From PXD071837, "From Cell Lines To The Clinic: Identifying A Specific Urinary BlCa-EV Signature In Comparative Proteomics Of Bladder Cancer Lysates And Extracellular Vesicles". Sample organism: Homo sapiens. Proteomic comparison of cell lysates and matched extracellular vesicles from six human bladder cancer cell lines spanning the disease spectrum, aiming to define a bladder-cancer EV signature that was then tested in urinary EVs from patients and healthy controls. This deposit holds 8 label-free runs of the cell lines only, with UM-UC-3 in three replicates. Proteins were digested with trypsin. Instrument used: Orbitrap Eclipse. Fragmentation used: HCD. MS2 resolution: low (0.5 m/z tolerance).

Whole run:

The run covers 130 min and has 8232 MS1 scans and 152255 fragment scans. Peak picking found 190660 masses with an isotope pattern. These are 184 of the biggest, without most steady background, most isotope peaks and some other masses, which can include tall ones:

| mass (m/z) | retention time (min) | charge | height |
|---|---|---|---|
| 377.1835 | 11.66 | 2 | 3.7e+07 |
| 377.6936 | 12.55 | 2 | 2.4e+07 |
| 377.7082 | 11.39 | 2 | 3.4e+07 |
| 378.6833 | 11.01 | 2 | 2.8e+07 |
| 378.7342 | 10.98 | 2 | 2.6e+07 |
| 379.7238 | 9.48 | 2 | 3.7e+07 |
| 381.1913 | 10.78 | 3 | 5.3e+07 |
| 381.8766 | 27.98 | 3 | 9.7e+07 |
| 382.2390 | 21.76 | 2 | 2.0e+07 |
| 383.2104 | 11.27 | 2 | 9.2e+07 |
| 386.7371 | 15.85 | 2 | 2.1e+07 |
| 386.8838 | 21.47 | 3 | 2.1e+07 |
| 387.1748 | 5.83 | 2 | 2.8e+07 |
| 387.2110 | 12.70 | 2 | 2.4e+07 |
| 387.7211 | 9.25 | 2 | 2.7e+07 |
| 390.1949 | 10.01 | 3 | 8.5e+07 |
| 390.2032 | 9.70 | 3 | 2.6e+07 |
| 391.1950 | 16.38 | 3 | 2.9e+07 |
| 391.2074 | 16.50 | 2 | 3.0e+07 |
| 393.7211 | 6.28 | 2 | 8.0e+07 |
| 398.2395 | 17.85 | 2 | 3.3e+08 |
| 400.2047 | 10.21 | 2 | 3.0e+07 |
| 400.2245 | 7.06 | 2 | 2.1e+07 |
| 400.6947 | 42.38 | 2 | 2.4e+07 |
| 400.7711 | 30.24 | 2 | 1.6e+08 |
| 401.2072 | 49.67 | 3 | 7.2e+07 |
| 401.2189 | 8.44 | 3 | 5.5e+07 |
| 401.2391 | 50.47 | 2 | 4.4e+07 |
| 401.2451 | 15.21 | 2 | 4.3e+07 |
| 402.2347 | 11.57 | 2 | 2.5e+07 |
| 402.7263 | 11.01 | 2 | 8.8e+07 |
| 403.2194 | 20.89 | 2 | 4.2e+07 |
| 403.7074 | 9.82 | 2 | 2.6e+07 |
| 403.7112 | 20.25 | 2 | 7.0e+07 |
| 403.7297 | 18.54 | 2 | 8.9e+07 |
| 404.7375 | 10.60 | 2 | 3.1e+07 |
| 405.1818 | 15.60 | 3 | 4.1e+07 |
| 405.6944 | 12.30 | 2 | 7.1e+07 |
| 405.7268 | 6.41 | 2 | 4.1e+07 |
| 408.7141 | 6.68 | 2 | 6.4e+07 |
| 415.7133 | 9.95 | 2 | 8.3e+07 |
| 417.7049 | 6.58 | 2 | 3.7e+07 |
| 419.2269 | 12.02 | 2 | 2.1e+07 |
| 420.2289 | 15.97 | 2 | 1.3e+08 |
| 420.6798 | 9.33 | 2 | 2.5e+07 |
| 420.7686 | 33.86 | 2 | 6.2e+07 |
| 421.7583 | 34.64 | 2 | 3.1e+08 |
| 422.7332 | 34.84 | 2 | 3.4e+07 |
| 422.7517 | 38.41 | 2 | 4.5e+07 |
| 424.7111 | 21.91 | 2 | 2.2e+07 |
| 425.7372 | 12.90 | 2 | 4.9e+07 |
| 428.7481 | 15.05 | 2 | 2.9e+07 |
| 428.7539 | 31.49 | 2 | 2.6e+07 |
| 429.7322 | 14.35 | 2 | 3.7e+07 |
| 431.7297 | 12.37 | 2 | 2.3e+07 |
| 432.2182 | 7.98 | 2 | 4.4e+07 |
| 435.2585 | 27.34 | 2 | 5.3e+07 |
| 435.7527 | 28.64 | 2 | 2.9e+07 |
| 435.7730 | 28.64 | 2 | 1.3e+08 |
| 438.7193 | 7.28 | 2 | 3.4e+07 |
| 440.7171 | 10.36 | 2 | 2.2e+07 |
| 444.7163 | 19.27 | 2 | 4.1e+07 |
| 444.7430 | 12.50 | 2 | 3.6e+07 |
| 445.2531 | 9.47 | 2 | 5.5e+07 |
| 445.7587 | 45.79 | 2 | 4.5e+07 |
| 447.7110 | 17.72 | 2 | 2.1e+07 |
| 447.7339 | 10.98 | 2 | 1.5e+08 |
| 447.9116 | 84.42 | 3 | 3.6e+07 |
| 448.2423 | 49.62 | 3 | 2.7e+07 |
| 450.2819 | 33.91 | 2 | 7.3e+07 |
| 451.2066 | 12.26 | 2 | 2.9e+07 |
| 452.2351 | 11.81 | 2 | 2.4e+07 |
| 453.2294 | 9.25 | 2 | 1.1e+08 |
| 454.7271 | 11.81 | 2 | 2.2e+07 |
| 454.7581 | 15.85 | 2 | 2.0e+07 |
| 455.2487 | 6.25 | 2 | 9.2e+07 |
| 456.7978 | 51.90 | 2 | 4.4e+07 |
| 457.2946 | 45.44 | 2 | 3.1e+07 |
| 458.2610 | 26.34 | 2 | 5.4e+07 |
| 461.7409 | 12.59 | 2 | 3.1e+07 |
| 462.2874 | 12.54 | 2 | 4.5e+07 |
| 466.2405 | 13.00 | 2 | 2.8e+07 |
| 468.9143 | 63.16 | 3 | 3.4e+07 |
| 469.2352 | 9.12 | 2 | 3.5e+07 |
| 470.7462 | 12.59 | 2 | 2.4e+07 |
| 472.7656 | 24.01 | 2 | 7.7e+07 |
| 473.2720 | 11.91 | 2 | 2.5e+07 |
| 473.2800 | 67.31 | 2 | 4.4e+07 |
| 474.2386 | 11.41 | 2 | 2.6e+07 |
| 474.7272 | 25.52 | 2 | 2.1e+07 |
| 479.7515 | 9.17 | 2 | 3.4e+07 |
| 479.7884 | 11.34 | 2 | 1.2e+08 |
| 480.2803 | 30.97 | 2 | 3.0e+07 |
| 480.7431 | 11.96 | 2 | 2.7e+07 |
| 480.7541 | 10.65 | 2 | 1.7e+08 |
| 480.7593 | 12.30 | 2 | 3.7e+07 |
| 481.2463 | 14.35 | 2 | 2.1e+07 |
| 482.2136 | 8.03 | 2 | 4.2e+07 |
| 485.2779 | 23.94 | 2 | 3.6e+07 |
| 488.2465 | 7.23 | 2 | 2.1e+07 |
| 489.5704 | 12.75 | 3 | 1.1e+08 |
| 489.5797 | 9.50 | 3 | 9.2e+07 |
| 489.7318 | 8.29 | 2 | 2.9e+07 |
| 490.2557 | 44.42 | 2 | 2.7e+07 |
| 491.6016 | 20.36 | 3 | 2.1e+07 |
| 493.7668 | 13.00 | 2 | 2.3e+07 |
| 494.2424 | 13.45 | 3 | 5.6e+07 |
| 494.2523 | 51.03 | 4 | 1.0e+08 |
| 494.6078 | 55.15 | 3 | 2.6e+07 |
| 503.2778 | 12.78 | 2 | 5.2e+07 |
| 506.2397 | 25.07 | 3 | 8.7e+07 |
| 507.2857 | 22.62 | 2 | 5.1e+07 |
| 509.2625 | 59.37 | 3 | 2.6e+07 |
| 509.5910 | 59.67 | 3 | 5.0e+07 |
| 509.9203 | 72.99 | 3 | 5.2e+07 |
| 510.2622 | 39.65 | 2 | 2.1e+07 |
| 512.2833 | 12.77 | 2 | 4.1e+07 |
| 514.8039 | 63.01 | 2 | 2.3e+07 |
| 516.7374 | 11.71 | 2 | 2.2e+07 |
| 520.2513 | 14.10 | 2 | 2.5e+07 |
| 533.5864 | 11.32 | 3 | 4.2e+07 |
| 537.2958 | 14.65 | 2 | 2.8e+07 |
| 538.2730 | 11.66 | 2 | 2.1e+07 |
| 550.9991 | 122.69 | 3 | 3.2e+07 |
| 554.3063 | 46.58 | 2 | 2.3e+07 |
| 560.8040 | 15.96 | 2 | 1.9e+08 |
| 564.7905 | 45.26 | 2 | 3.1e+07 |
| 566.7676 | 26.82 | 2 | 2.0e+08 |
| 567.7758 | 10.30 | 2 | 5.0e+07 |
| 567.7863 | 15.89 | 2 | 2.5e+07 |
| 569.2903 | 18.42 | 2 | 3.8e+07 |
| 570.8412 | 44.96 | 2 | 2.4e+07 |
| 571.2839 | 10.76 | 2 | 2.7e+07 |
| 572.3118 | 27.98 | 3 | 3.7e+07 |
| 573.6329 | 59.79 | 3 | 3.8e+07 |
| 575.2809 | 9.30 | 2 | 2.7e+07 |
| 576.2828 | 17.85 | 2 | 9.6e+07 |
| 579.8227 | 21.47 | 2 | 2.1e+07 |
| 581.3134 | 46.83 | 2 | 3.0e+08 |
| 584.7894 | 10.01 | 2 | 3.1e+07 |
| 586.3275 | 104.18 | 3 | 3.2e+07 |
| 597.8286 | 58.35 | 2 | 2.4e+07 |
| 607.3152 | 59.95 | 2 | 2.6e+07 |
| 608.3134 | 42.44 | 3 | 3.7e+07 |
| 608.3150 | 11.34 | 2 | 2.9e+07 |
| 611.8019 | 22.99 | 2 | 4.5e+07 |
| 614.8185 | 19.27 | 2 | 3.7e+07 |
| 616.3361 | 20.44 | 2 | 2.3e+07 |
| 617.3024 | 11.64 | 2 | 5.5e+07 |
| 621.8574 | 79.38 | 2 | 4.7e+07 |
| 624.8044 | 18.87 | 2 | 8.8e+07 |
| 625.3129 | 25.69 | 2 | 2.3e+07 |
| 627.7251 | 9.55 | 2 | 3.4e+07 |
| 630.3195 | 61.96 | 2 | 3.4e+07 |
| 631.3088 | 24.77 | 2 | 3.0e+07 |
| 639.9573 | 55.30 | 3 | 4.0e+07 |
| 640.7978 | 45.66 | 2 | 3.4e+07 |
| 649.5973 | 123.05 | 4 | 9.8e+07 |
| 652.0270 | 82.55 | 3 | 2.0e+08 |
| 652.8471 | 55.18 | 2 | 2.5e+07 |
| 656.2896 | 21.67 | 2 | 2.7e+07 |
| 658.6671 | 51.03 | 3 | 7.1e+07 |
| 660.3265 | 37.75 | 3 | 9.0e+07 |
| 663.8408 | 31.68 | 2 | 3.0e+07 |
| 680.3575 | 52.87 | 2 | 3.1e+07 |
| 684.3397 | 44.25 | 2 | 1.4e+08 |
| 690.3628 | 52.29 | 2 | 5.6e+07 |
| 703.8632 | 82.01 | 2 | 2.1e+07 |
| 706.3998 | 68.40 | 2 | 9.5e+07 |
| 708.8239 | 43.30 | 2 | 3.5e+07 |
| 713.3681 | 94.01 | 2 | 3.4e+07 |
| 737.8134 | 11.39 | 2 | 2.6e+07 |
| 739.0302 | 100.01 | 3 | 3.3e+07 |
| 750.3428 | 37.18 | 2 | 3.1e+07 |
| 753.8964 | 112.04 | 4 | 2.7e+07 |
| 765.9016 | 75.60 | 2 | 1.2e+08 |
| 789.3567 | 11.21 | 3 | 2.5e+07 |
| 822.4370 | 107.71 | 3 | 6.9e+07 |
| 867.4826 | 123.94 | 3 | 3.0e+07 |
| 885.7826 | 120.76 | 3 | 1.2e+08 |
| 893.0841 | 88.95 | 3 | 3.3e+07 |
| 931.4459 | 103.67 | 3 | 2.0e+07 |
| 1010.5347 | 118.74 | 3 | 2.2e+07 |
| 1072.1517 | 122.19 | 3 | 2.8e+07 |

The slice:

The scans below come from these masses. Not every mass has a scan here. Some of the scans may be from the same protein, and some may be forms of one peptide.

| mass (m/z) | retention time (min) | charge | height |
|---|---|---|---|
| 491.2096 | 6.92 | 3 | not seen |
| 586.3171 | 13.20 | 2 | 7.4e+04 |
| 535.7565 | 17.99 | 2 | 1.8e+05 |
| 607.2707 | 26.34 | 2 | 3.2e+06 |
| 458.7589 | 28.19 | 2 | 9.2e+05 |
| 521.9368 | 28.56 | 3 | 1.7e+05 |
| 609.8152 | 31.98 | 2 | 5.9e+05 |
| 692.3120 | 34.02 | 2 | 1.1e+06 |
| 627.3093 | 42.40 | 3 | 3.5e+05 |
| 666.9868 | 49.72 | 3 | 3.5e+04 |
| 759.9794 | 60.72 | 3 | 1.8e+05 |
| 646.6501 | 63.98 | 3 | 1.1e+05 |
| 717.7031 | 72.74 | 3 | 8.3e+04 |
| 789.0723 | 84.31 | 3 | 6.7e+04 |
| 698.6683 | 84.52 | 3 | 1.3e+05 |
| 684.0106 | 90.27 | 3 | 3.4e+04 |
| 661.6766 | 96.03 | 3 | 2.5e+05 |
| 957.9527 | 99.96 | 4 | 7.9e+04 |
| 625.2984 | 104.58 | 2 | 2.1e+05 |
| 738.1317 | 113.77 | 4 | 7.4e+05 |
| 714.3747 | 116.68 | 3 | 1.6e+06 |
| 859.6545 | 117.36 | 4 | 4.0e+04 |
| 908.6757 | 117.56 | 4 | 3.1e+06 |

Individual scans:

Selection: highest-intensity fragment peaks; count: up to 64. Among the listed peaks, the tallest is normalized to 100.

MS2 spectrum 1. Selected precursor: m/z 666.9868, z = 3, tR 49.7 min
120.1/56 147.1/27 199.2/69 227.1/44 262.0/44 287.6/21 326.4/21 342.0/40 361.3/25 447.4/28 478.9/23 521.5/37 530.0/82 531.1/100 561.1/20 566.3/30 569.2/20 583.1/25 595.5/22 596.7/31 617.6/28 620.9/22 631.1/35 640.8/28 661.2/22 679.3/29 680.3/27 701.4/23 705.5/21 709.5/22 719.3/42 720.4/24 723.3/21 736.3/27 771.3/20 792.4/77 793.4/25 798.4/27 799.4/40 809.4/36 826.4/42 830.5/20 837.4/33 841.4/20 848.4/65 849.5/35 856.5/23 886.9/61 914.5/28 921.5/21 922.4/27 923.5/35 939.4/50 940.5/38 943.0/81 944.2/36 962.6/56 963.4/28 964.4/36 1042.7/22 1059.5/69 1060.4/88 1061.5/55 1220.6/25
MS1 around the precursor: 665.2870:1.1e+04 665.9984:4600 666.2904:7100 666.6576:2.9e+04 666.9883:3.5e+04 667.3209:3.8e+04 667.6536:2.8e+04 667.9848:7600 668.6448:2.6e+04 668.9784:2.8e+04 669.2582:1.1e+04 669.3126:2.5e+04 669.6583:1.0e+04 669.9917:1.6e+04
Peak annotations:
* 147.1 = y1 +K
* 262.0 = y2 +D
* 361.3 = y3 +V
* 719.3 = y6 +END
* 848.4 = y7 +E
* 1060.4 = y9 +PN[Deamidated]
* 531.1 = y9^2
* 837.4 = y14^2
* 886.9 = y15^2 +V
* 227.1 = b2 +IL
* 326.4 = b3 +V
* 792.4 = b7
* 939.4 = b8 +F
* 640.8 = b11^2 +PN[Deamidated]E
* 771.3 = y13-H2O^2
* 921.5 = b8-H2O
* 922.4 = b8-NH3
* 199.2 = a2
* 705.5 = b12^2 or b6
* 661.2 = prec-H2O^3
* 120.1 = imm(F)
* 720.4 = y6 M+1
* 793.4 = b7 M+1
* 849.5 = y7 M+1
* 940.5 = b8 M+1
* 1061.5 = y9 M+1
Candidate peptides:
  ILVNHQSFPN[Deamidated]EENDVDK - weak, 50%
  ILVN[Deamidated]HQSFPNEENDVDK - very weak, 35%
The site of the modification is ambiguous.
Protein: Ras-related protein Rab-32 (RAB32, Q13637)

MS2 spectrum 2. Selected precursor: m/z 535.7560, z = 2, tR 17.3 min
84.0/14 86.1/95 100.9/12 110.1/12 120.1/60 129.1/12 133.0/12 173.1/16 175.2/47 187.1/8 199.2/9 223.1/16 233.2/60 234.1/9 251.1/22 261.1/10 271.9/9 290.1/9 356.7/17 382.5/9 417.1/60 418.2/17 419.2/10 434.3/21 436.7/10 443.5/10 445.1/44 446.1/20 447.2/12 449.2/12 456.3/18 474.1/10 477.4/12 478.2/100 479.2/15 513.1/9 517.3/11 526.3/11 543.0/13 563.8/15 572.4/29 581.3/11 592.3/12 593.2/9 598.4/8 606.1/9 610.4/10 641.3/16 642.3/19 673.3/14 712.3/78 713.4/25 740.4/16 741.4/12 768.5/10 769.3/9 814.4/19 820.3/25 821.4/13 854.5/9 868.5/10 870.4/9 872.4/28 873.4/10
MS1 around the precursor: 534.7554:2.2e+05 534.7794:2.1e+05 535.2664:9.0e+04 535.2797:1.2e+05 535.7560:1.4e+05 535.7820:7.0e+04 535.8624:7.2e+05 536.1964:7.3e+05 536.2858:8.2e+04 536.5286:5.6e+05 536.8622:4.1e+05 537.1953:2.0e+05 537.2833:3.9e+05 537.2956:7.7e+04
Peak annotations:
* 175.2 = y1 +R
* 478.2 = y3 +M[Oxidation]R
* 712.3 = y5 +YA
* 356.7 = y5^2
* 740.4 = b7
* 479.2 = y3 M+1
* 713.4 = y5 M+1
Candidate peptides:
  SSPSYAM[Oxidation]RR - strong, 95%
Protein: Nesprin-2 (SYNE2, Q8WXH0)

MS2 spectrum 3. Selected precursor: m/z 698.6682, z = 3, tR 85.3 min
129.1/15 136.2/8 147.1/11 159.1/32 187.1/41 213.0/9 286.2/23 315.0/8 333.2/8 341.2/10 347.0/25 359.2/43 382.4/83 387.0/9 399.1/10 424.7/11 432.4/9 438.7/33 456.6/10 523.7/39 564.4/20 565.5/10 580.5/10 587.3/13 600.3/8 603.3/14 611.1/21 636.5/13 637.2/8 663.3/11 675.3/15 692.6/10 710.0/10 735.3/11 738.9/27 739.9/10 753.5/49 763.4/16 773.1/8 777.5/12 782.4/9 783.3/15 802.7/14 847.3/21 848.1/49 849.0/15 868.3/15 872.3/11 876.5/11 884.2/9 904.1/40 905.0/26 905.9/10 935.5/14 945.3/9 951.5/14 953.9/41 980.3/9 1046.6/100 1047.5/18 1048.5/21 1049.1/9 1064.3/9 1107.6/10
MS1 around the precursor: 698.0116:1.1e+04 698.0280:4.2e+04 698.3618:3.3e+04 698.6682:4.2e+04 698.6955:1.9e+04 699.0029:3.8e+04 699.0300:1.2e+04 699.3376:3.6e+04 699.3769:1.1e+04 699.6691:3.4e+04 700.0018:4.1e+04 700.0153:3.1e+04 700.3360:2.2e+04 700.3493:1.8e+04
Peak annotations: nothing assigned
Candidate peptides: not identified

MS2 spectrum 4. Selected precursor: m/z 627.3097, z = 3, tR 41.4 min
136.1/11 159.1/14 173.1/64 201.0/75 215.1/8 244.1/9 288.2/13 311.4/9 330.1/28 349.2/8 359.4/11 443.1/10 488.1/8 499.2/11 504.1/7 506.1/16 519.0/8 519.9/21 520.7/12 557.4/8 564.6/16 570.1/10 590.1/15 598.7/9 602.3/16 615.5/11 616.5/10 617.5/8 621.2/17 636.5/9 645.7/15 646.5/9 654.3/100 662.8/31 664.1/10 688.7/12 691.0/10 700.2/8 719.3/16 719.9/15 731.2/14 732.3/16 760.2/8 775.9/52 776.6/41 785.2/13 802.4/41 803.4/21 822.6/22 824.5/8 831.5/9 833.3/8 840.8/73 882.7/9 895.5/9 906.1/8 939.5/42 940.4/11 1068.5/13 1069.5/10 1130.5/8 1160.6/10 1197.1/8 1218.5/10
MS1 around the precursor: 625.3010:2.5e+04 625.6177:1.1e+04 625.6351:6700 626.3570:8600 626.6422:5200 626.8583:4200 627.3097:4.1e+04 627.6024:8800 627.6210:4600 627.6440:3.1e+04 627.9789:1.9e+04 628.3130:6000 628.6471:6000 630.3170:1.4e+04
Peak annotations:
* 288.2 = y2 +IR
* 488.1 = y4 +AE
* 731.2 = y6 +DQ
* 802.4 = y7 +A
* 939.5 = y8 +H
* 1068.5 = y9 +E
* 598.7 = y10^2 +Q
* 662.8 = y11^2 +Q
* 719.3 = y12^2 +I
* 775.9 = y13^2 +L
* 840.8 = y14^2 +E
* 201.0 = b2 +AE
* 330.1 = b3 +E
* 443.1 = b4 +L
* 732.3 = b13^2
* 831.5 = y14-H2O^2
* 173.1 = a2
* 803.4 = y7 M+1
* 940.4 = y8 M+1
* 1069.5 = y9 M+1
Candidate peptides:
  AEELIQQEHADQAEIR - very strong, 99%
Protein: Interferon-induced protein with tetratricopeptide repeats 3 (IFIT3, O14879) (or a close relative)

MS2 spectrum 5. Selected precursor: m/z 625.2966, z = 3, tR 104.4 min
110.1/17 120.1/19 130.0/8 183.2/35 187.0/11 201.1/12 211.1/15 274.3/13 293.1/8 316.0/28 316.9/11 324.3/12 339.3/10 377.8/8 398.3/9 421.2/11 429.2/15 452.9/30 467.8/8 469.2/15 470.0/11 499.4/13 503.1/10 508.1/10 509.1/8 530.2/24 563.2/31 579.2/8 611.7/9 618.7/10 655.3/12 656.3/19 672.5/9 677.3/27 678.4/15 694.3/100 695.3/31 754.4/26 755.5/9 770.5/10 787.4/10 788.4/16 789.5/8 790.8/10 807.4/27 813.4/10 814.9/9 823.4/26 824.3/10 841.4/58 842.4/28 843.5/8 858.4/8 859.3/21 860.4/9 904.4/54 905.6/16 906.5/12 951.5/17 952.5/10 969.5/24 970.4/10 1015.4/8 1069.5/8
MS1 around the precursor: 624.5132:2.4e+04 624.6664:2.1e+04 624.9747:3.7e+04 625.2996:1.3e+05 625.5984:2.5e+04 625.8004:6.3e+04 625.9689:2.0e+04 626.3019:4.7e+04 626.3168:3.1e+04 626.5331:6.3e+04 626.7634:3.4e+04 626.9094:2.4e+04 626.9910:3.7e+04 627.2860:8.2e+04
Peak annotations:
* 316.0 = y2 +HC[Carbamidomethyl]
* 429.2 = y3 +L
* 530.2 = y4 +T
* 677.3 = y5 +F
* 339.3 = y5^2
* 1015.4 = y8 +PLQ
* 694.3 = y11^2 +HSF
* 823.4 = y13^2 +QM
* 859.3 = b7
* 1069.5 = b9 +PL
* 421.2 = b7-H2O^2
* 201.1 = a2
* 110.1 = imm(H)
* 120.1 = imm(F)
* 678.4 = y5 M+1
* 860.4 = b7 M+1
Candidate peptides:
  EVQMHSFPLQFTLHC[Carbamidomethyl] - very strong, 99%
Protein: Leucine-rich PPR motif-containing protein, mitochondrial (LRPPRC, P42704)

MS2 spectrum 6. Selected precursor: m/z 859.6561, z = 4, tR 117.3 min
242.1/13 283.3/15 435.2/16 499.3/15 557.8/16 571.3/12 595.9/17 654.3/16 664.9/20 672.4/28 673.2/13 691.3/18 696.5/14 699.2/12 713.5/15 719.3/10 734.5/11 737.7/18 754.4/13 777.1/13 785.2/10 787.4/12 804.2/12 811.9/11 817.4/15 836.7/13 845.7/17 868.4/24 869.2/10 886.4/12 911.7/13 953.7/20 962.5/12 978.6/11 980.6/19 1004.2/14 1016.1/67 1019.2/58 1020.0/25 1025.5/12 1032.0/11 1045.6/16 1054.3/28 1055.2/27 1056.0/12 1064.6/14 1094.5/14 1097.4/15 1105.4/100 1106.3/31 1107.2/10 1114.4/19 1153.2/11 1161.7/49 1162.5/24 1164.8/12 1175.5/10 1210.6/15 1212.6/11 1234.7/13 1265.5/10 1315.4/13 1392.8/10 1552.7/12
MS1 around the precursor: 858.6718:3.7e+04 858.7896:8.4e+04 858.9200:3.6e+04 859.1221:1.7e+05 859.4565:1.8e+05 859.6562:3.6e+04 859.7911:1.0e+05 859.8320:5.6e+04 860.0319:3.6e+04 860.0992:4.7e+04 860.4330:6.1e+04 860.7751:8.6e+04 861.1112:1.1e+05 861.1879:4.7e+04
Peak annotations:
* 571.3 = y5
* 817.4 = y7 +FV
* 595.9 = y10^2 +C[Carbamidomethyl]NV
* 1552.7 = y13 +PHQ
* 777.1 = y13^2
* 1019.2 = y17^2
* 1105.4 = y19^2 +TA
* 1161.7 = y20^2 +I
* 283.3 = b3 +PAN
* 672.4 = b6 +MEE
* 785.2 = b7 +L
* 886.4 = b8 +T
* 1114.4 = b10 +EV
* 654.3 = b6-H2O
* 868.4 = b8-H2O
* 1097.4 = b10-NH3 or b29^3
* 869.2 = b8-H2O M+1
Candidate peptides:
  PANMEELTEVITAAEFHPHQC[Carbamidomethyl]NVFVYSSSK - very strong, 99%
Protein: Serine/threonine-protein phosphatase 2A 55 kDa regulatory subunit B delta isoform (PPP2R2D, Q66LE6)

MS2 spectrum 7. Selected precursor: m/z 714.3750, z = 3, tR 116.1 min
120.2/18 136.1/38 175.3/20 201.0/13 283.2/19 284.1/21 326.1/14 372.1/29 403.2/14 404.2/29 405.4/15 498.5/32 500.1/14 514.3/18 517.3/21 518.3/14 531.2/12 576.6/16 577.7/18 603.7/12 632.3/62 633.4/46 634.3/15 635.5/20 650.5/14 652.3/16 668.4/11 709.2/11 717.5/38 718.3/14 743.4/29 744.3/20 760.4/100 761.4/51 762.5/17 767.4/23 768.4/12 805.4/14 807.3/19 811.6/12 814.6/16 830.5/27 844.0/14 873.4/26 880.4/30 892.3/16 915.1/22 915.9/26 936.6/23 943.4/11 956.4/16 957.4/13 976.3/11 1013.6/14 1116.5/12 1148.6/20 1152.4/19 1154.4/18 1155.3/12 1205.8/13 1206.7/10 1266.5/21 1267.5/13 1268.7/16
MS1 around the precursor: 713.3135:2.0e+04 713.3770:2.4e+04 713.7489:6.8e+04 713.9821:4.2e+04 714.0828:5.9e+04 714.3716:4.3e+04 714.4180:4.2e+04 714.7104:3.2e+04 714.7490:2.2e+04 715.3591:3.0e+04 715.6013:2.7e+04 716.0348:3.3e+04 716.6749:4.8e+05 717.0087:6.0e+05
Peak annotations:
* 175.3 = y1 +R
* 652.3 = y5
* 767.4 = y6 +D
* 880.4 = y7 +L
* 1205.8 = y10 +PDL
* 603.7 = y10^2
* 805.4 = b7
* 403.2 = b7^2
* 936.6 = b8 +M
* 517.3 = b9^2 +P
* 1148.6 = b10 +D
* 717.5 = y12-H2O^2
* 120.2 = imm(F)
* 768.4 = y6 M+1
* 1206.7 = y10 M+1
Candidate peptides:
  KFDVSIDMPDLLDINHLR - very strong, 99%
Protein: Ubiquitin carboxyl-terminal hydrolase 13 (USP13, Q92995)

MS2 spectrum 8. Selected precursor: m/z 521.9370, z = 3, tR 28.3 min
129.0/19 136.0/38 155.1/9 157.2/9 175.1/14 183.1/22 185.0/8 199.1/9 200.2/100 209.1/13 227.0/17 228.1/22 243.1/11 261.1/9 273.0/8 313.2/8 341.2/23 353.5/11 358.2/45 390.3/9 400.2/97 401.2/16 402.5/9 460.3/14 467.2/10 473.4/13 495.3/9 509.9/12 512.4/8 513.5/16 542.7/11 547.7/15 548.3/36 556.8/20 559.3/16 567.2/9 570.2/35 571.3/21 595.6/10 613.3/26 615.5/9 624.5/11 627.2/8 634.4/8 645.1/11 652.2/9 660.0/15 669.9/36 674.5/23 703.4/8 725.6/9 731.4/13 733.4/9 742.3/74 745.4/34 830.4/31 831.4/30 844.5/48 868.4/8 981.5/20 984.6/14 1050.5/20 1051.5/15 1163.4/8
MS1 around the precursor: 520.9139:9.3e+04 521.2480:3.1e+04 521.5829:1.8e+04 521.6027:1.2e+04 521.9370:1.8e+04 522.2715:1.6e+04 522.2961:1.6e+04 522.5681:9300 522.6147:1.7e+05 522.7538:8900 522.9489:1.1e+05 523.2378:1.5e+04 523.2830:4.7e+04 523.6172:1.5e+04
Peak annotations:
* 175.1 = y1 +R
* 400.2 = y3 +PQ
* 513.5 = y4 +I
* 570.2 = y5 +G
* 733.4 = y6 +Y
* 725.6 = y12^2
* 615.5 = b5
* 830.4 = b7 +TN
* 1050.5 = b9 +YG
* 1163.4 = b10 +I
* 157.2 = y1-H2O
* 495.3 = y4-H2O
* 136.0 = imm(Y)
* 401.2 = y3 M+1
* 1051.5 = b9 M+1
Candidate peptides:
  LTRDETNYGIPQR with an M+1 precursor - strong, 90%
  QALSSHMYSASLLR - very weak, 5%
More than one peptide fits the precursor and some of the fragments.
Protein: Small ribosomal subunit protein RACK1 (RACK1, P63244)

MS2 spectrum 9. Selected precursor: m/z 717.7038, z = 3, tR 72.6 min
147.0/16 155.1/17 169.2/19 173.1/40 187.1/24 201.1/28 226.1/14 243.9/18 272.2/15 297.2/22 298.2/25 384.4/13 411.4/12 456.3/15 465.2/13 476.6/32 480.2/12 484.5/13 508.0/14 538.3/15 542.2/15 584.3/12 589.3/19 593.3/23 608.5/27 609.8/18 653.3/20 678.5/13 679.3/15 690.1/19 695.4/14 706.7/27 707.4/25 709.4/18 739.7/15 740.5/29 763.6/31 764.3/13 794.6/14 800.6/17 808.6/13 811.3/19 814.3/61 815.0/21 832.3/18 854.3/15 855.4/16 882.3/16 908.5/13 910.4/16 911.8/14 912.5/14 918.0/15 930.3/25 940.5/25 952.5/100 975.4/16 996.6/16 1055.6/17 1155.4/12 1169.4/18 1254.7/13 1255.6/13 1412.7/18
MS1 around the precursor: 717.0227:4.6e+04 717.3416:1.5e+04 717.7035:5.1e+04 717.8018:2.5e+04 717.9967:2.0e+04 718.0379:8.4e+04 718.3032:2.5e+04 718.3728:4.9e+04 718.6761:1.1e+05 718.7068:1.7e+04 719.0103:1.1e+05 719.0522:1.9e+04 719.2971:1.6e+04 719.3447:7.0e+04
Peak annotations:
* 147.0 = y1 +K
* 1254.7 = y11
* 678.5 = y12^2 +T
* 1412.7 = y13 +G
* 706.7 = y13^2
* 763.6 = y14^2 +L
* 814.3 = y15^2 +T
* 911.8 = y17^2 +PV
* 940.5 = y18^2 +G
* 201.1 = b2 +AE
* 272.2 = b3 +A
* 226.1 = y2-H2O
* 173.1 = a2
* 608.5 = y17^3 or b7-H2O
* 1255.6 = y11 M+1
Candidate peptides:
  AEAGPVTLGTTVDTTHLENPK - very strong, 99%
Protein: a variant or close relative of Actin filament-associated protein 1-like 2 (AFAP1L2, Q8N4X5)

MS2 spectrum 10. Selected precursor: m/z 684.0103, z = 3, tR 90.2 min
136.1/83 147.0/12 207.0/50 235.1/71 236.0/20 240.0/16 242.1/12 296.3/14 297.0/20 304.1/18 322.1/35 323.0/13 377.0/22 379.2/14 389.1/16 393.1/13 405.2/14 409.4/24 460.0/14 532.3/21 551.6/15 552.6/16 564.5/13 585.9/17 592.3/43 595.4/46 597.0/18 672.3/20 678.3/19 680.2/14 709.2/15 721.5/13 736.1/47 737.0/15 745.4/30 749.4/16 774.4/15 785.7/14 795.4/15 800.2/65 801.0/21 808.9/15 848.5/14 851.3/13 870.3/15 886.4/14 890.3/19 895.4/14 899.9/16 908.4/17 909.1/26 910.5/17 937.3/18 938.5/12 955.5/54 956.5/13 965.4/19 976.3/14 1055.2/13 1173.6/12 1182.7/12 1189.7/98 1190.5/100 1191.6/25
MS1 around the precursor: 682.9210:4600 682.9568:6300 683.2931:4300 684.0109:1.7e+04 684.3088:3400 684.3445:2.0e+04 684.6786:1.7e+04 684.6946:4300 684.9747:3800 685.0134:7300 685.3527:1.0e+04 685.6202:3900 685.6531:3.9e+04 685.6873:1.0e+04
Peak annotations:
* 955.5 = y9
* 1189.7 = y11 +PH
* 595.4 = y11^2
* 680.2 = y13^2 +GL
* 908.4 = y17^2
* 235.1 = b2 +YA
* 322.1 = b3 +S
* 1182.7 = b11
* 890.3 = b17^2
* 851.3 = y8-NH3
* 207.0 = a2
* 304.1 = b3-H2O or y5^2
* 678.3 = prec-H2O^3
* 136.1 = imm(Y)
* 956.5 = y9 M+1
Candidate peptides:
  YASLQQGLPHSGGFFSTPR - very strong, 99%
Protein: AP-5 complex subunit zeta-1 (AP5Z1, O43299)

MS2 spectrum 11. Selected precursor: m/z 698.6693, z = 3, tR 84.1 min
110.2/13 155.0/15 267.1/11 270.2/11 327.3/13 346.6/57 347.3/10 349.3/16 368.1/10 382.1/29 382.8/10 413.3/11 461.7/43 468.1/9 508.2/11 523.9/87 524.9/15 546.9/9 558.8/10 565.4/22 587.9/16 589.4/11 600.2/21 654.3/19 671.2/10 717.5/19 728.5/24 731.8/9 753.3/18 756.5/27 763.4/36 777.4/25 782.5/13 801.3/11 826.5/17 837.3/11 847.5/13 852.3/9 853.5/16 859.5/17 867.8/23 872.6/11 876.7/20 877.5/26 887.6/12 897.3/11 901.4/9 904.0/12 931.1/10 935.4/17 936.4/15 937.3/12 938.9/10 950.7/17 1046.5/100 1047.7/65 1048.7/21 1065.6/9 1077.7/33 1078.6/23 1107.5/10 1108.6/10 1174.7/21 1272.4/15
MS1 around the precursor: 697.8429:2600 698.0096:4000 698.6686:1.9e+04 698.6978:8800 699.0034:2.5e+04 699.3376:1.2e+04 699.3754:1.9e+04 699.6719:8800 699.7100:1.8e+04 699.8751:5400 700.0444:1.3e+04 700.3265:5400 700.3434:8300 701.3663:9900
Peak annotations:
* 763.4 = y7
* 1046.5 = y10 +PSV
* 523.9 = y10^2
* 731.8 = y14^2
* 904.0 = y18^2
* 935.4 = b10
* 468.1 = b10^2
* 270.2 = b3-H2O
* 1047.7 = y10 M+1
Candidate peptides:
  Q[Deamidated]GTGSLSESSIPSVSDTSTPR - very weak, 25%
  QGTGSLSESSIPSVSDTSTPR with an M+1 precursor - very weak, 5%
Deamidation and a 13C precursor both add about 1 Da.
Protein: Isoform 2 of Voltage-dependent R-type calcium channel subunit alpha-1E (CACNA1E, Q15878-2) (or a close relative), if the peptide is right

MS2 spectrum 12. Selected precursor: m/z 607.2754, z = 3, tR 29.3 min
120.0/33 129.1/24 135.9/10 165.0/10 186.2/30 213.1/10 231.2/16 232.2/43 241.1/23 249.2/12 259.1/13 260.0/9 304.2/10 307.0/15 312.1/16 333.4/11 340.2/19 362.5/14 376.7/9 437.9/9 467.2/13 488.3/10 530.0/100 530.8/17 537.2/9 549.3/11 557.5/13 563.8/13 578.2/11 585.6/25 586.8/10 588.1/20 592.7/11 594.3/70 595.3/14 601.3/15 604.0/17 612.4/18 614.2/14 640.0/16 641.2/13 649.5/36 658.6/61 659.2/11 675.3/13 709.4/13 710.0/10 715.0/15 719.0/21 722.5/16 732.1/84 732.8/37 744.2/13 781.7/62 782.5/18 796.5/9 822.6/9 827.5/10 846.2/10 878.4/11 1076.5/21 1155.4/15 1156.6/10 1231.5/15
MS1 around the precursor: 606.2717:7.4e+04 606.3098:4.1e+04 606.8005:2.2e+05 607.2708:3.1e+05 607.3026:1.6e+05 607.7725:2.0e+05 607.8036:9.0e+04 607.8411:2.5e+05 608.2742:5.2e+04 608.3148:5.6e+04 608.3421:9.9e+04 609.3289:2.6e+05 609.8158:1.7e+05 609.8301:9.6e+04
Peak annotations:
* 232.2 = y2 +GR
* 530.0 = y9^2
* 594.3 = y10^2 +E
* 658.6 = y11^2 +Q
* 732.1 = y12^2 +F
* 781.7 = y13^2 +V
* 846.2 = y14^2 +E
* 259.1 = b2 +EE
* 659.2 = b11^2
* 614.2 = y5-H2O
* 649.5 = y11-H2O^2
* 241.1 = b2-H2O
* 340.2 = b3-H2O
* 231.2 = a2
* 601.3 = prec-H2O^3
* 120.0 = imm(F)
Candidate peptides:
  EEVFQEPAEEERDGR - very strong, 99%
Protein: RNA-binding protein 27 (RBM27, Q9P2N5)

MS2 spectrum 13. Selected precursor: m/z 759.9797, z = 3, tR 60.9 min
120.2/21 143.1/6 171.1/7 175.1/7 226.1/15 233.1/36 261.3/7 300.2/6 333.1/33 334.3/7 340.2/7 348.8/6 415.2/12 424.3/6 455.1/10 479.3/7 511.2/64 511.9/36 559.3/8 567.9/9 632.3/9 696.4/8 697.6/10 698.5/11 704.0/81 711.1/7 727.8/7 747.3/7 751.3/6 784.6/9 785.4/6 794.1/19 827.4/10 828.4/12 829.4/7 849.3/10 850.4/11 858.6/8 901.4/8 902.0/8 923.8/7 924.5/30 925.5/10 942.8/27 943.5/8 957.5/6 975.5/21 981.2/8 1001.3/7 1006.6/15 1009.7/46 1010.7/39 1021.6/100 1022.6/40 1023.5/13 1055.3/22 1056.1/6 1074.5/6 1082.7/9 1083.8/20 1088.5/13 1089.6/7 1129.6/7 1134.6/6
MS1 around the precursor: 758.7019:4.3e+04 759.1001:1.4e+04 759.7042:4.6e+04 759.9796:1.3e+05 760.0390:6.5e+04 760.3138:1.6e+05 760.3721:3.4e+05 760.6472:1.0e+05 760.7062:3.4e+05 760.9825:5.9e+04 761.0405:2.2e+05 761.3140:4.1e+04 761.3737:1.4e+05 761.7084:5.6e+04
Peak annotations:
* 175.1 = y1 +R
* 850.4 = y15^2
* 923.8 = y16^2 +M[Oxidation]
* 981.2 = y17^2 +N
* 1009.7 = y18^2 +G
* 261.3 = b2 +LF
* 849.3 = b15^2
* 300.2 = b3-H2O
* 415.2 = b4-NH3
* 747.3 = b7-H2O
* 233.1 = a2
* 120.2 = imm(F)
Candidate peptides:
  LFGNM[Oxidation]EGDCPSDWKTDSTCR - strong, 90%
  LFGNMEGDCPSDW[Oxidation]KTDSTCR - very weak, 5%
The site of the modification is ambiguous.
Protein: Transferrin receptor protein 1 (TFRC, P02786)

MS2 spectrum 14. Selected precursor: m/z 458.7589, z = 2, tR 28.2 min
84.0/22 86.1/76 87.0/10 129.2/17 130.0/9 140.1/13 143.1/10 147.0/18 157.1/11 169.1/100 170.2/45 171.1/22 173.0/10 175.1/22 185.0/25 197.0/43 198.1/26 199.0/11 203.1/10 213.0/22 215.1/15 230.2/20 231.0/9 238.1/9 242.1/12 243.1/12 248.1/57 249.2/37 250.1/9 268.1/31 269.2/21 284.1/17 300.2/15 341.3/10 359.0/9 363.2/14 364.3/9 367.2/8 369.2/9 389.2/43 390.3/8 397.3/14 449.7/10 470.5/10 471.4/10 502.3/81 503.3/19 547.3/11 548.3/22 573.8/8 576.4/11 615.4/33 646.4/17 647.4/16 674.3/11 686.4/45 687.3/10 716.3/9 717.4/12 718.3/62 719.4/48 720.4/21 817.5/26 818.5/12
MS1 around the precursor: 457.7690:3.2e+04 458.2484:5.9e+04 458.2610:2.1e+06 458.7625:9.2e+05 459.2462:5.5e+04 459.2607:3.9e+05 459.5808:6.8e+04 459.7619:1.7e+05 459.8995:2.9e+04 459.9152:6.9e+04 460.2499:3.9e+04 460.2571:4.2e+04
Peak annotations:
* 147.0 = y1 +K
* 248.1 = y2 +T
* 548.3 = y5 +ATQ
* 720.4 = y7 +AT
* 817.5 = y8 +P
* 197.0 = b2 +VP
* 268.1 = b3 +A
* 369.2 = b4 +T
* 169.1 = a2
* 230.2 = y2-H2O or y4-H2O^2
* 449.7 = prec-H2O^2
* 818.5 = y8 M+1
Candidate peptides:
  VPATATQTK - strong, 95%
Protein: Nuclear factor related to kappa-B-binding protein (NFRKB, Q6P4R8)

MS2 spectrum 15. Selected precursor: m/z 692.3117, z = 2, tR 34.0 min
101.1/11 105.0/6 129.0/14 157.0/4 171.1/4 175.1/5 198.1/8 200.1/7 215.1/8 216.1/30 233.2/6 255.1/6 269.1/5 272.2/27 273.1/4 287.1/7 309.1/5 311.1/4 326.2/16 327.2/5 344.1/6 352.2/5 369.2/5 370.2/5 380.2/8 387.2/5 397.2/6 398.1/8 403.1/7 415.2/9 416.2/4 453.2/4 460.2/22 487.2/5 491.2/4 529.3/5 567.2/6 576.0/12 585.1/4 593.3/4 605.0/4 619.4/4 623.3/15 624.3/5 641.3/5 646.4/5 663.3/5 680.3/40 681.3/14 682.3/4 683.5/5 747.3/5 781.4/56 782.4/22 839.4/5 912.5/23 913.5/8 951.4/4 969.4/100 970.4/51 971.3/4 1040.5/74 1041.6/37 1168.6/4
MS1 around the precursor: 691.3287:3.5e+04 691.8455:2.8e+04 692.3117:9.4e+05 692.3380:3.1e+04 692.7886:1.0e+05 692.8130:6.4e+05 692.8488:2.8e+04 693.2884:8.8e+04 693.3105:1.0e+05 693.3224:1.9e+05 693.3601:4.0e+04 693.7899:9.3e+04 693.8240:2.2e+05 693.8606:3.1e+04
Peak annotations:
* 175.1 = y1 +R
* 272.2 = y2 +P
* 403.1 = y3 +M
* 460.2 = y4 +G
* 623.3 = y5 +Y
* 680.3 = y6 +G
* 781.4 = y7 +T
* 912.5 = y8 +M
* 969.4 = y9 +G
* 1040.5 = y10 +A
* 1168.6 = y11 +Q
* 129.0 = b2 +GA
* 216.1 = b3 +S
* 344.1 = b4 +Q
* 415.2 = b5 +A
* 255.1 = y2-NH3
* 663.3 = y6-NH3
* 951.4 = y9-H2O
* 576.0 = y11-H2O^2
* 198.1 = b3-H2O
* 326.2 = b4-H2O
* 397.2 = b5-H2O
* 398.1 = b5-NH3
* 101.1 = a2
* 387.2 = a5
* 624.3 = y5 M+1
* 681.3 = y6 M+1
* 782.4 = y7 M+1
* 913.5 = y8 M+1
* 970.4 = y9 M+1
* 1041.6 = y10 M+1
Candidate peptides:
  GASQAGMTGYGMPR - very strong, 99%
Protein: Transgelin-2 (TAGLN2, P37802) (or a close relative)

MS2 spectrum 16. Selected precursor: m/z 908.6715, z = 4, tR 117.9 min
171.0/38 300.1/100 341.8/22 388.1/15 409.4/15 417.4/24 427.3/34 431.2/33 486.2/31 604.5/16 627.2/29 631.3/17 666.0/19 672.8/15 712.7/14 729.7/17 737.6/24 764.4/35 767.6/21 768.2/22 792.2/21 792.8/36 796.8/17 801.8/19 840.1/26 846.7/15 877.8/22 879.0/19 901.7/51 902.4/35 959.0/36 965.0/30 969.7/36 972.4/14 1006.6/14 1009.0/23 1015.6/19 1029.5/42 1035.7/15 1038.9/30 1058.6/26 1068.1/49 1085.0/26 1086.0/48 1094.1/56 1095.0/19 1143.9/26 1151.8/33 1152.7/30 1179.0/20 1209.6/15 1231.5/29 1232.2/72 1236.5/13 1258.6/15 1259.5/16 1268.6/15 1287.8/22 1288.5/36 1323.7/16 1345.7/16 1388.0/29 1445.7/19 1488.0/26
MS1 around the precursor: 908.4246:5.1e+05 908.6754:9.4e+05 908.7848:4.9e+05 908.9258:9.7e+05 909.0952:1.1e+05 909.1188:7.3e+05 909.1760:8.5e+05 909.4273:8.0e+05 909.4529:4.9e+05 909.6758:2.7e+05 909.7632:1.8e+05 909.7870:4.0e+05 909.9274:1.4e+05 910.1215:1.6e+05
Peak annotations:
* 431.2 = y4
* 631.3 = y6 +AE
* 902.4 = y9 +GIT
* 1009.0 = y18^2
* 729.7 = y20^3 +GL
* 768.2 = y21^3 +D
* 1288.5 = y23^2 +LC[Carbamidomethyl]
* 1388.0 = y25^2 +SI
* 1035.7 = y28^3 +LTD
* 171.0 = b2 +IG
* 300.1 = b3 +E
* 1015.6 = y10-H2O
* 666.0 = y12^2 or b12^2
* 1029.5 = a10 or y28-H2O^3
* 1068.1 = y29^3 or b29^3
* 1085.0 = b20-H2O^2 or y20-H2O^2
* 1094.1 = y20^2 or b20^2
* 1151.8 = y21^2 or b21^2
* 1231.5 = y22^2 or b22^2
Candidate peptides:
  IGEMPLTDSILC[Carbamidomethyl]DGLTDAFHN[Deamidated]C[Carbamidomethyl]HMGITAENVAK - strong, 85%
Protein: Acetyl-CoA acetyltransferase, cytosolic (ACAT2, Q9BWD1)

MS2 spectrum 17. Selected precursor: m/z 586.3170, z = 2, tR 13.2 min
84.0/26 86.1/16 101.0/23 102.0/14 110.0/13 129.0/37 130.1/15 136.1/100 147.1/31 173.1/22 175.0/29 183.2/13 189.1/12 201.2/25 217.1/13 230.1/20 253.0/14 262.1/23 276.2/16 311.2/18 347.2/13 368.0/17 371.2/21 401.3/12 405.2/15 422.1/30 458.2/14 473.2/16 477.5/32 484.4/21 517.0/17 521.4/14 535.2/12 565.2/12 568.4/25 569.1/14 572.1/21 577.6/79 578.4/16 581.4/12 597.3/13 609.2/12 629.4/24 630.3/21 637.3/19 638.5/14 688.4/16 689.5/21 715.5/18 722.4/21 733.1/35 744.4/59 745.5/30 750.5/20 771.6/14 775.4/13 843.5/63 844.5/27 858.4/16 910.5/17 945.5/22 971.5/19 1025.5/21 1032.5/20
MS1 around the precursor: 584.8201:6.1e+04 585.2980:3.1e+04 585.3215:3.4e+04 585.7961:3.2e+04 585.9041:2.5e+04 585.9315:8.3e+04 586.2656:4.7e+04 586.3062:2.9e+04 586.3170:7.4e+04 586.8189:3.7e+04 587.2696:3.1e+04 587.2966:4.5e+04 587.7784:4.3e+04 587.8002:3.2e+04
Peak annotations:
* 147.1 = y1 +K
* 262.1 = y2 +D
* 422.1 = y3 +C[Carbamidomethyl]
* 535.2 = y4 +I
* 637.3 = b6
* 750.5 = b7 +I
* 910.5 = b8 +C[Carbamidomethyl]
* 1025.5 = b9 +D
* 129.0 = y1-H2O
* 101.0 = a1
* 722.4 = a7
* 577.6 = prec-H2O^2
* 86.1 = imm(L/I)
Candidate peptides:
  QGRPVVIC[Carbamidomethyl]DK - very strong, 98%
Protein: Glutamine--fructose-6-phosphate aminotransferase [isomerizing] 1 (GFPT1, Q06210)

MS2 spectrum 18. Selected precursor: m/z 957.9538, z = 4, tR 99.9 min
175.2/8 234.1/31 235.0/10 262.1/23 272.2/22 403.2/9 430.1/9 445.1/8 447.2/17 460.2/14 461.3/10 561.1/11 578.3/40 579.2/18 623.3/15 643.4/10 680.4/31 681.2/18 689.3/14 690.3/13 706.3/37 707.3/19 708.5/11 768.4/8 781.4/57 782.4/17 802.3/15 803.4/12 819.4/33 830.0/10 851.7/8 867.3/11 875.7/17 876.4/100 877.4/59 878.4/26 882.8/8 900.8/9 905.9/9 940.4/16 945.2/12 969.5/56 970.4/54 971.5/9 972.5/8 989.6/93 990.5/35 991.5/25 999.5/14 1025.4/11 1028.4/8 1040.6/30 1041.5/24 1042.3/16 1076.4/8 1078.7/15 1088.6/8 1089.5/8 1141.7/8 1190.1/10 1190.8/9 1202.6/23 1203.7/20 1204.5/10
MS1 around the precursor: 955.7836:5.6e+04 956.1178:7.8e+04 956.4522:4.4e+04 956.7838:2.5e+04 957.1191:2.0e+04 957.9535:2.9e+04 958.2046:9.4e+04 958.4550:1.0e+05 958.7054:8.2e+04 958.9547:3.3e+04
Peak annotations:
* 175.2 = y1 +R
* 272.2 = y2 +P
* 403.2 = y3 +M
* 460.2 = y4 +G
* 623.3 = y5 +Y
* 680.4 = y6 +G
* 781.4 = y7 +T
* 969.5 = y9 +GM
* 1040.6 = y10 +A
* 262.1 = b2 +NF
* 578.3 = b5 +SDN
* 706.3 = b6 +Q
* 819.4 = b7 +L
* 1076.4 = b9 +QE
* 447.2 = b4-NH3
* 689.3 = b6-NH3
* 234.1 = a2
* 579.2 = b5 M+1
* 681.2 = y6 M+1
* 707.3 = b6 M+1
* 782.4 = y7 M+1
* 1041.5 = y10 M+1
Candidate peptides:
  NFSDNQLQEGKNVIGLQMGTN[Deamidated]RGASQAGMTGYGMPR - weak, 50%
  NFSDNQLQEGKNVIGLQMGTNRGASQ[Deamidated]AGMTGYGMPR - very weak, 10%
The site of the modification is ambiguous.
Protein: Transgelin-2 (TAGLN2, P37802), if the peptide is right

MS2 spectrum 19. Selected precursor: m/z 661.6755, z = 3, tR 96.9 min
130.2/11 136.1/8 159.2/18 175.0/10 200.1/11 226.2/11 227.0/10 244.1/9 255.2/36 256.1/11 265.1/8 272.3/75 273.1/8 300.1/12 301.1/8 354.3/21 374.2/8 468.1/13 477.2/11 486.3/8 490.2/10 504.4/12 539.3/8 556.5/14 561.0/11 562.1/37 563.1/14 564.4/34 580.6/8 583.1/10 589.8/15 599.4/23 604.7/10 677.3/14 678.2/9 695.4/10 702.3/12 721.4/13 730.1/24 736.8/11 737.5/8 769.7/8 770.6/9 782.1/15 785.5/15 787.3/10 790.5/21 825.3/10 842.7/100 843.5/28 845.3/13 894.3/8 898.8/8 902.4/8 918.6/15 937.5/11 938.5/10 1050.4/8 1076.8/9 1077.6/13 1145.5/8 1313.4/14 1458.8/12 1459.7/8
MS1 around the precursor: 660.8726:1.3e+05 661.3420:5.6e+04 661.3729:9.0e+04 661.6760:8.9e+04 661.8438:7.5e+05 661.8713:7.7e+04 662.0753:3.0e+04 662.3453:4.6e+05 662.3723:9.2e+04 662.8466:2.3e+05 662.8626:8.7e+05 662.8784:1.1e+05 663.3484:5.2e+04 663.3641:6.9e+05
Peak annotations:
* 477.2 = y4
* 564.4 = y5 +S
* 677.3 = y6 +L
* 790.5 = y7 +L
* 937.5 = y8 +F
* 1145.5 = y10 +AH
* 1458.8 = y13 +QNA
* 730.1 = y13^2
* 842.7 = y15^2 +PQ
* 562.1 = y15^3
* 300.1 = b2 +WL
* 130.2 = y1-NH3
* 272.3 = a2
* 159.2 = imm(W)
* 1459.7 = y13 M+1
Candidate peptides:
  WLPQQNAAHFLLSTNDK - very strong, 99%
Protein: Serine/threonine-protein phosphatase 2A 55 kDa regulatory subunit B delta isoform (PPP2R2D, Q66LE6)

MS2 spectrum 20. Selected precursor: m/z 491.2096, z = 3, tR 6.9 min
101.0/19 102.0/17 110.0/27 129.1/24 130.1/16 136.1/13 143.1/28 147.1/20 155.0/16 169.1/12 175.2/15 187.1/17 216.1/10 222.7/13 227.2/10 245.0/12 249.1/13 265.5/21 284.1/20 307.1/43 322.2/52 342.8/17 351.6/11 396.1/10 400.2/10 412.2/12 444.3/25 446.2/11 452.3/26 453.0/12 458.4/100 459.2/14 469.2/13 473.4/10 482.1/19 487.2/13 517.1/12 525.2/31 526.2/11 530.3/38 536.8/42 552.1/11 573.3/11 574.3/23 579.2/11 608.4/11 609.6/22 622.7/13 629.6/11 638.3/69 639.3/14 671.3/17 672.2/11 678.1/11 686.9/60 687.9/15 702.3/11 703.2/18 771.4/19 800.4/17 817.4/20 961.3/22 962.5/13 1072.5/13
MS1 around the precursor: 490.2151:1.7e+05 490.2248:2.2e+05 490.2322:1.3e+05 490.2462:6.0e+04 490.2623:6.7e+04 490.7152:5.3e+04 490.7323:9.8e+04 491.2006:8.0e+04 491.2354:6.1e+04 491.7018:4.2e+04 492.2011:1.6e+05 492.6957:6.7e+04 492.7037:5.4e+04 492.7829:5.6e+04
Peak annotations:
* 147.1 = y1 +K
* 307.1 = y2 +C[Carbamidomethyl]
* 444.3 = y3 +H
* 222.7 = y3^2
* 573.3 = y4 +E
* 702.3 = y5 +E
* 817.4 = y6 +D
* 961.3 = y8 +GS
* 609.6 = y10^2 +EQ
* 638.3 = y11^2 +G
* 686.9 = y12^2 +P
* 458.4 = y12^3
* 129.1 = y1-H2O
* 574.3 = b11-H2O^2
* 169.1 = a2
* 110.0 = imm(H)
* 962.5 = y8 M+1
Candidate peptides:
  VPGEQGSDEEHC[Carbamidomethyl]K - very strong, 99%
Protein: Protein timeless homolog (TIMELESS, Q9UNS1)

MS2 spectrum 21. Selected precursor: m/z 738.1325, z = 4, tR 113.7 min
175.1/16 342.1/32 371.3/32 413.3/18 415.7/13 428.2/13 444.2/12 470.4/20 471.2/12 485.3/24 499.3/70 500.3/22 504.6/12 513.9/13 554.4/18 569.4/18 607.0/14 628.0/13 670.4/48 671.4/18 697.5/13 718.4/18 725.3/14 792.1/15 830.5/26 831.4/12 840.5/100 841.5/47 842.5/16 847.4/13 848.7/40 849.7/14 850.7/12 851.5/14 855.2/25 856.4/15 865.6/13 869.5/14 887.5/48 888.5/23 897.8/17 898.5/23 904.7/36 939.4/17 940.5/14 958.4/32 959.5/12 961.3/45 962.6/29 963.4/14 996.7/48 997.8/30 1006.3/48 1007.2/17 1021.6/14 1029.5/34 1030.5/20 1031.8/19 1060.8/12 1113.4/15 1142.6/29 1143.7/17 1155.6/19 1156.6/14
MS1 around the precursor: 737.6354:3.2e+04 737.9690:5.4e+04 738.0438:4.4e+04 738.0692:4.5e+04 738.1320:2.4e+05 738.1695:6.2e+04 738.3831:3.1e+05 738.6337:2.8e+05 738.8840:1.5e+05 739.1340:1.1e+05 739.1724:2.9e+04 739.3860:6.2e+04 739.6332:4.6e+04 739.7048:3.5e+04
Peak annotations:
* 175.1 = y1 +R
* 371.3 = y3 +PV
* 485.3 = y4 +N
* 670.4 = y6 +GQ
* 830.5 = y7 +C[Carbamidomethyl]
* 415.7 = y7^2
* 887.5 = y8 +G
* 958.4 = y9 +A
* 1029.5 = y10 +A
* 1142.6 = y11 +L
* 718.4 = y14^2 +GHV
* 792.1 = y15^2 +F
* 848.7 = y16^2 +I
* 962.6 = y18^2 +EV
* 1006.3 = y19^2 +S
* 1113.4 = y21^2 +DV
* 428.2 = b4
* 499.3 = b5 +A
* 725.3 = b7 +PE
* 840.5 = b8 +D
* 939.4 = b9 +V
* 470.4 = b9^2
* 513.9 = b10^2 +S
* 1155.6 = b11 +E
* 628.0 = b12^2 +V
* 855.2 = b16^2
* 904.7 = b17^2 +V
* 961.3 = b18^2 +L
* 996.7 = b19^2 +A
* 1060.8 = b21^2 +AG
* 500.3 = b5 M+1
* 671.4 = y6 M+1
* 831.4 = y7 M+1
* 841.5 = b8 M+1
* 888.5 = y8 M+1
* 959.5 = y9 M+1
* 1030.5 = y10 M+1
* 1143.7 = y11 M+1
* 1156.6 = b11 M+1
Candidate peptides:
  RATVAPEDVSEVIFGHVLAAGC[Carbamidomethyl]GQNPVR - very strong, 99%
Protein: Acetyl-CoA acetyltransferase, cytosolic (ACAT2, Q9BWD1)

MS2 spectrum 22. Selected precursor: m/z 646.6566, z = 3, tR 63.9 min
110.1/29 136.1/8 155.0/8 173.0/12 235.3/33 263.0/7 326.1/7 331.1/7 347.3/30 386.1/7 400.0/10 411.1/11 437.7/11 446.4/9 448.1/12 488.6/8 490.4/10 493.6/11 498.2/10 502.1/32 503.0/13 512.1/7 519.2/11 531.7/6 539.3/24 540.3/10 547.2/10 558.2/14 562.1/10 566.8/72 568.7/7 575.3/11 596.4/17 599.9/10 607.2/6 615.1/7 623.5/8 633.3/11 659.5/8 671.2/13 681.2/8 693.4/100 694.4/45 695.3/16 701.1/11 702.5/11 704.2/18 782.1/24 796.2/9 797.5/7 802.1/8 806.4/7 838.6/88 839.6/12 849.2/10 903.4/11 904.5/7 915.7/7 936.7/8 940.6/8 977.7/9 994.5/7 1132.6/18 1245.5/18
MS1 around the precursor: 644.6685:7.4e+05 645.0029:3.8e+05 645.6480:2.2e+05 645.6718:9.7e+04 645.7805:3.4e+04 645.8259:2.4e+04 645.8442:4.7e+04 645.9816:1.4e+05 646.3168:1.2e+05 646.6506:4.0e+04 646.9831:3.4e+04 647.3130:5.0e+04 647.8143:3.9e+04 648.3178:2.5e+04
Peak annotations:
* 539.3 = y5
* 596.4 = y6 +G
* 693.4 = y7 +P
* 347.3 = y7^2
* 806.4 = y8 +L
* 575.3 = b4
* 437.7 = b7^2 +PDS
* 502.1 = b8^2 +E
* 1132.6 = b9 +E
* 566.8 = b9^2
* 1245.5 = b10 +L
* 623.5 = b10^2
* 797.5 = b14^2
* 547.2 = a4
* 110.1 = imm(H)
* 540.3 = y5 M+1
* 694.4 = y7 M+1
Candidate peptides:
  HWNHPDSEELPGPPVVK - very strong, 99%
Protein: Wings apart-like protein homolog (WAPL, Q7Z5K2)

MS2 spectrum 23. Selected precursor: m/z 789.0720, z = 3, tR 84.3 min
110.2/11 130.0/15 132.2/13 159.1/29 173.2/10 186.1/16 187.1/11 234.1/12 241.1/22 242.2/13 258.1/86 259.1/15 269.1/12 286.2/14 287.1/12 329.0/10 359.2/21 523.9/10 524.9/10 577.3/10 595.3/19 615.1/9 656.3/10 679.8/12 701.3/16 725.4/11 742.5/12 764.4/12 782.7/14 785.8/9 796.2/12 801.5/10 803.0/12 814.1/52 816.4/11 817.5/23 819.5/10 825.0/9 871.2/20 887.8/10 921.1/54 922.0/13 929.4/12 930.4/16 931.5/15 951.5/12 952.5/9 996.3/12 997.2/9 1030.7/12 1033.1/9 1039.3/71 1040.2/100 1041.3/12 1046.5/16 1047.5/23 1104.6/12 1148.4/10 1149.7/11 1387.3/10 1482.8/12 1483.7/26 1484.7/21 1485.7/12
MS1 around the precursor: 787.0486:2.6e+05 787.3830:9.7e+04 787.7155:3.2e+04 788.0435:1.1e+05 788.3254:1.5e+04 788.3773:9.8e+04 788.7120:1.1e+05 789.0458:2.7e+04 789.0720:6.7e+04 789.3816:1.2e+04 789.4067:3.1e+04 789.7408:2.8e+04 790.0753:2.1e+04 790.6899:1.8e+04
Peak annotations:
* 359.2 = y3 +SPR
* 701.3 = y6 +ENV
* 951.5 = y8 +HL
* 577.3 = y10^2 +TT
* 785.8 = y14^2
* 814.1 = y15^2 +G
* 921.1 = y17^2 +TL
* 679.8 = y19^3 +PV
* 329.0 = b4
* 173.2 = a2
* 1047.5 = y20^2 or b21^2
* 110.2 = imm(H)
* 952.5 = y8 M+1
Candidate peptides:
  AEAGPVTLGTTVDTTHLENVSPR - strong, 90%
Protein: Actin filament-associated protein 1-like 2 (AFAP1L2, Q8N4X5)

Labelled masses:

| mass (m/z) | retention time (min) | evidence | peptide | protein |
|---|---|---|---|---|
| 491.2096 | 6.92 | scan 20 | VPGEQGSDEEHC[Carbamidomethyl]K | TIMELESS |
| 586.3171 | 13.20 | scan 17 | QGRPVVIC[Carbamidomethyl]DK | GFPT1 |
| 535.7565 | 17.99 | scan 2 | SSPSYAM[Oxidation]RR | SYNE2 |
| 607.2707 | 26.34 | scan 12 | EEVFQEPAEEERDGR | RBM27 |
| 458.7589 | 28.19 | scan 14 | VPATATQTK | NFRKB |
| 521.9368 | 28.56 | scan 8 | LTRDETNYGIPQR with an M+1 precursor | RACK1 |
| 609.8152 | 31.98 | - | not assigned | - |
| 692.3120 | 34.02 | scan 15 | GASQAGMTGYGMPR | TAGLN2 (or a close relative) |
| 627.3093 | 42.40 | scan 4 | AEELIQQEHADQAEIR | IFIT3 (or a close relative) |
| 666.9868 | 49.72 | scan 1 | ILVNHQSFPN[Deamidated]EENDVDK (site uncertain) | RAB32 |
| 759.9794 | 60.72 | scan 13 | LFGNM[Oxidation]EGDCPSDWKTDSTCR (site uncertain) | TFRC |
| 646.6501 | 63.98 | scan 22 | HWNHPDSEELPGPPVVK | WAPL |
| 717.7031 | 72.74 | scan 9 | AEAGPVTLGTTVDTTHLENPK | a variant or close relative of AFAP1L2 |
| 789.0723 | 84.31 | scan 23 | AEAGPVTLGTTVDTTHLENVSPR | AFAP1L2 |
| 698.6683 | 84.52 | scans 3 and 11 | Q[Deamidated]GTGSLSESSIPSVSDTSTPR (only a guess) | CACNA1E (or a close relative), if the peptide is right |
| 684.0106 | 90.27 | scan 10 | YASLQQGLPHSGGFFSTPR | AP5Z1 |
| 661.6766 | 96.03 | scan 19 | WLPQQNAAHFLLSTNDK | PPP2R2D |
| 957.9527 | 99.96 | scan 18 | NFSDNQLQEGKNVIGLQMGTN[Deamidated]RGASQAGMTGYGMPR (only a guess) | TAGLN2, if the peptide is right |
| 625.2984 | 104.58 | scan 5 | EVQMHSFPLQFTLHC[Carbamidomethyl] | LRPPRC |
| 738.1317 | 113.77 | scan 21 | RATVAPEDVSEVIFGHVLAAGC[Carbamidomethyl]GQNPVR | ACAT2 |
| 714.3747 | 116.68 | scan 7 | KFDVSIDMPDLLDINHLR | USP13 |
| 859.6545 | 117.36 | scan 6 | PANMEELTEVITAAEFHPHQC[Carbamidomethyl]NVFVYSSSK | PPP2R2D |
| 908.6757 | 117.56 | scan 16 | IGEMPLTDSILC[Carbamidomethyl]DGLTDAFHN[Deamidated]C[Carbamidomethyl]HMGITAENVAK | ACAT2 |

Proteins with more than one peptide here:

- Scans 6 and 19: 2 peptides of Serine/threonine-protein phosphatase 2A 55 kDa regulatory subunit B delta isoform (PPP2R2D, Q66LE6). These scans cover residues 107-123 and 225-254 of its 453 residues.
- Scans 9 and 23: 2 peptides of Actin filament-associated protein 1-like 2 (AFAP1L2, Q8N4X5) or of its close relatives.
- Scans 16 and 21: 2 peptides of Acetyl-CoA acetyltransferase, cytosolic (ACAT2, Q9BWD1). These scans cover residues 44-71 and 137-169 of its 397 residues.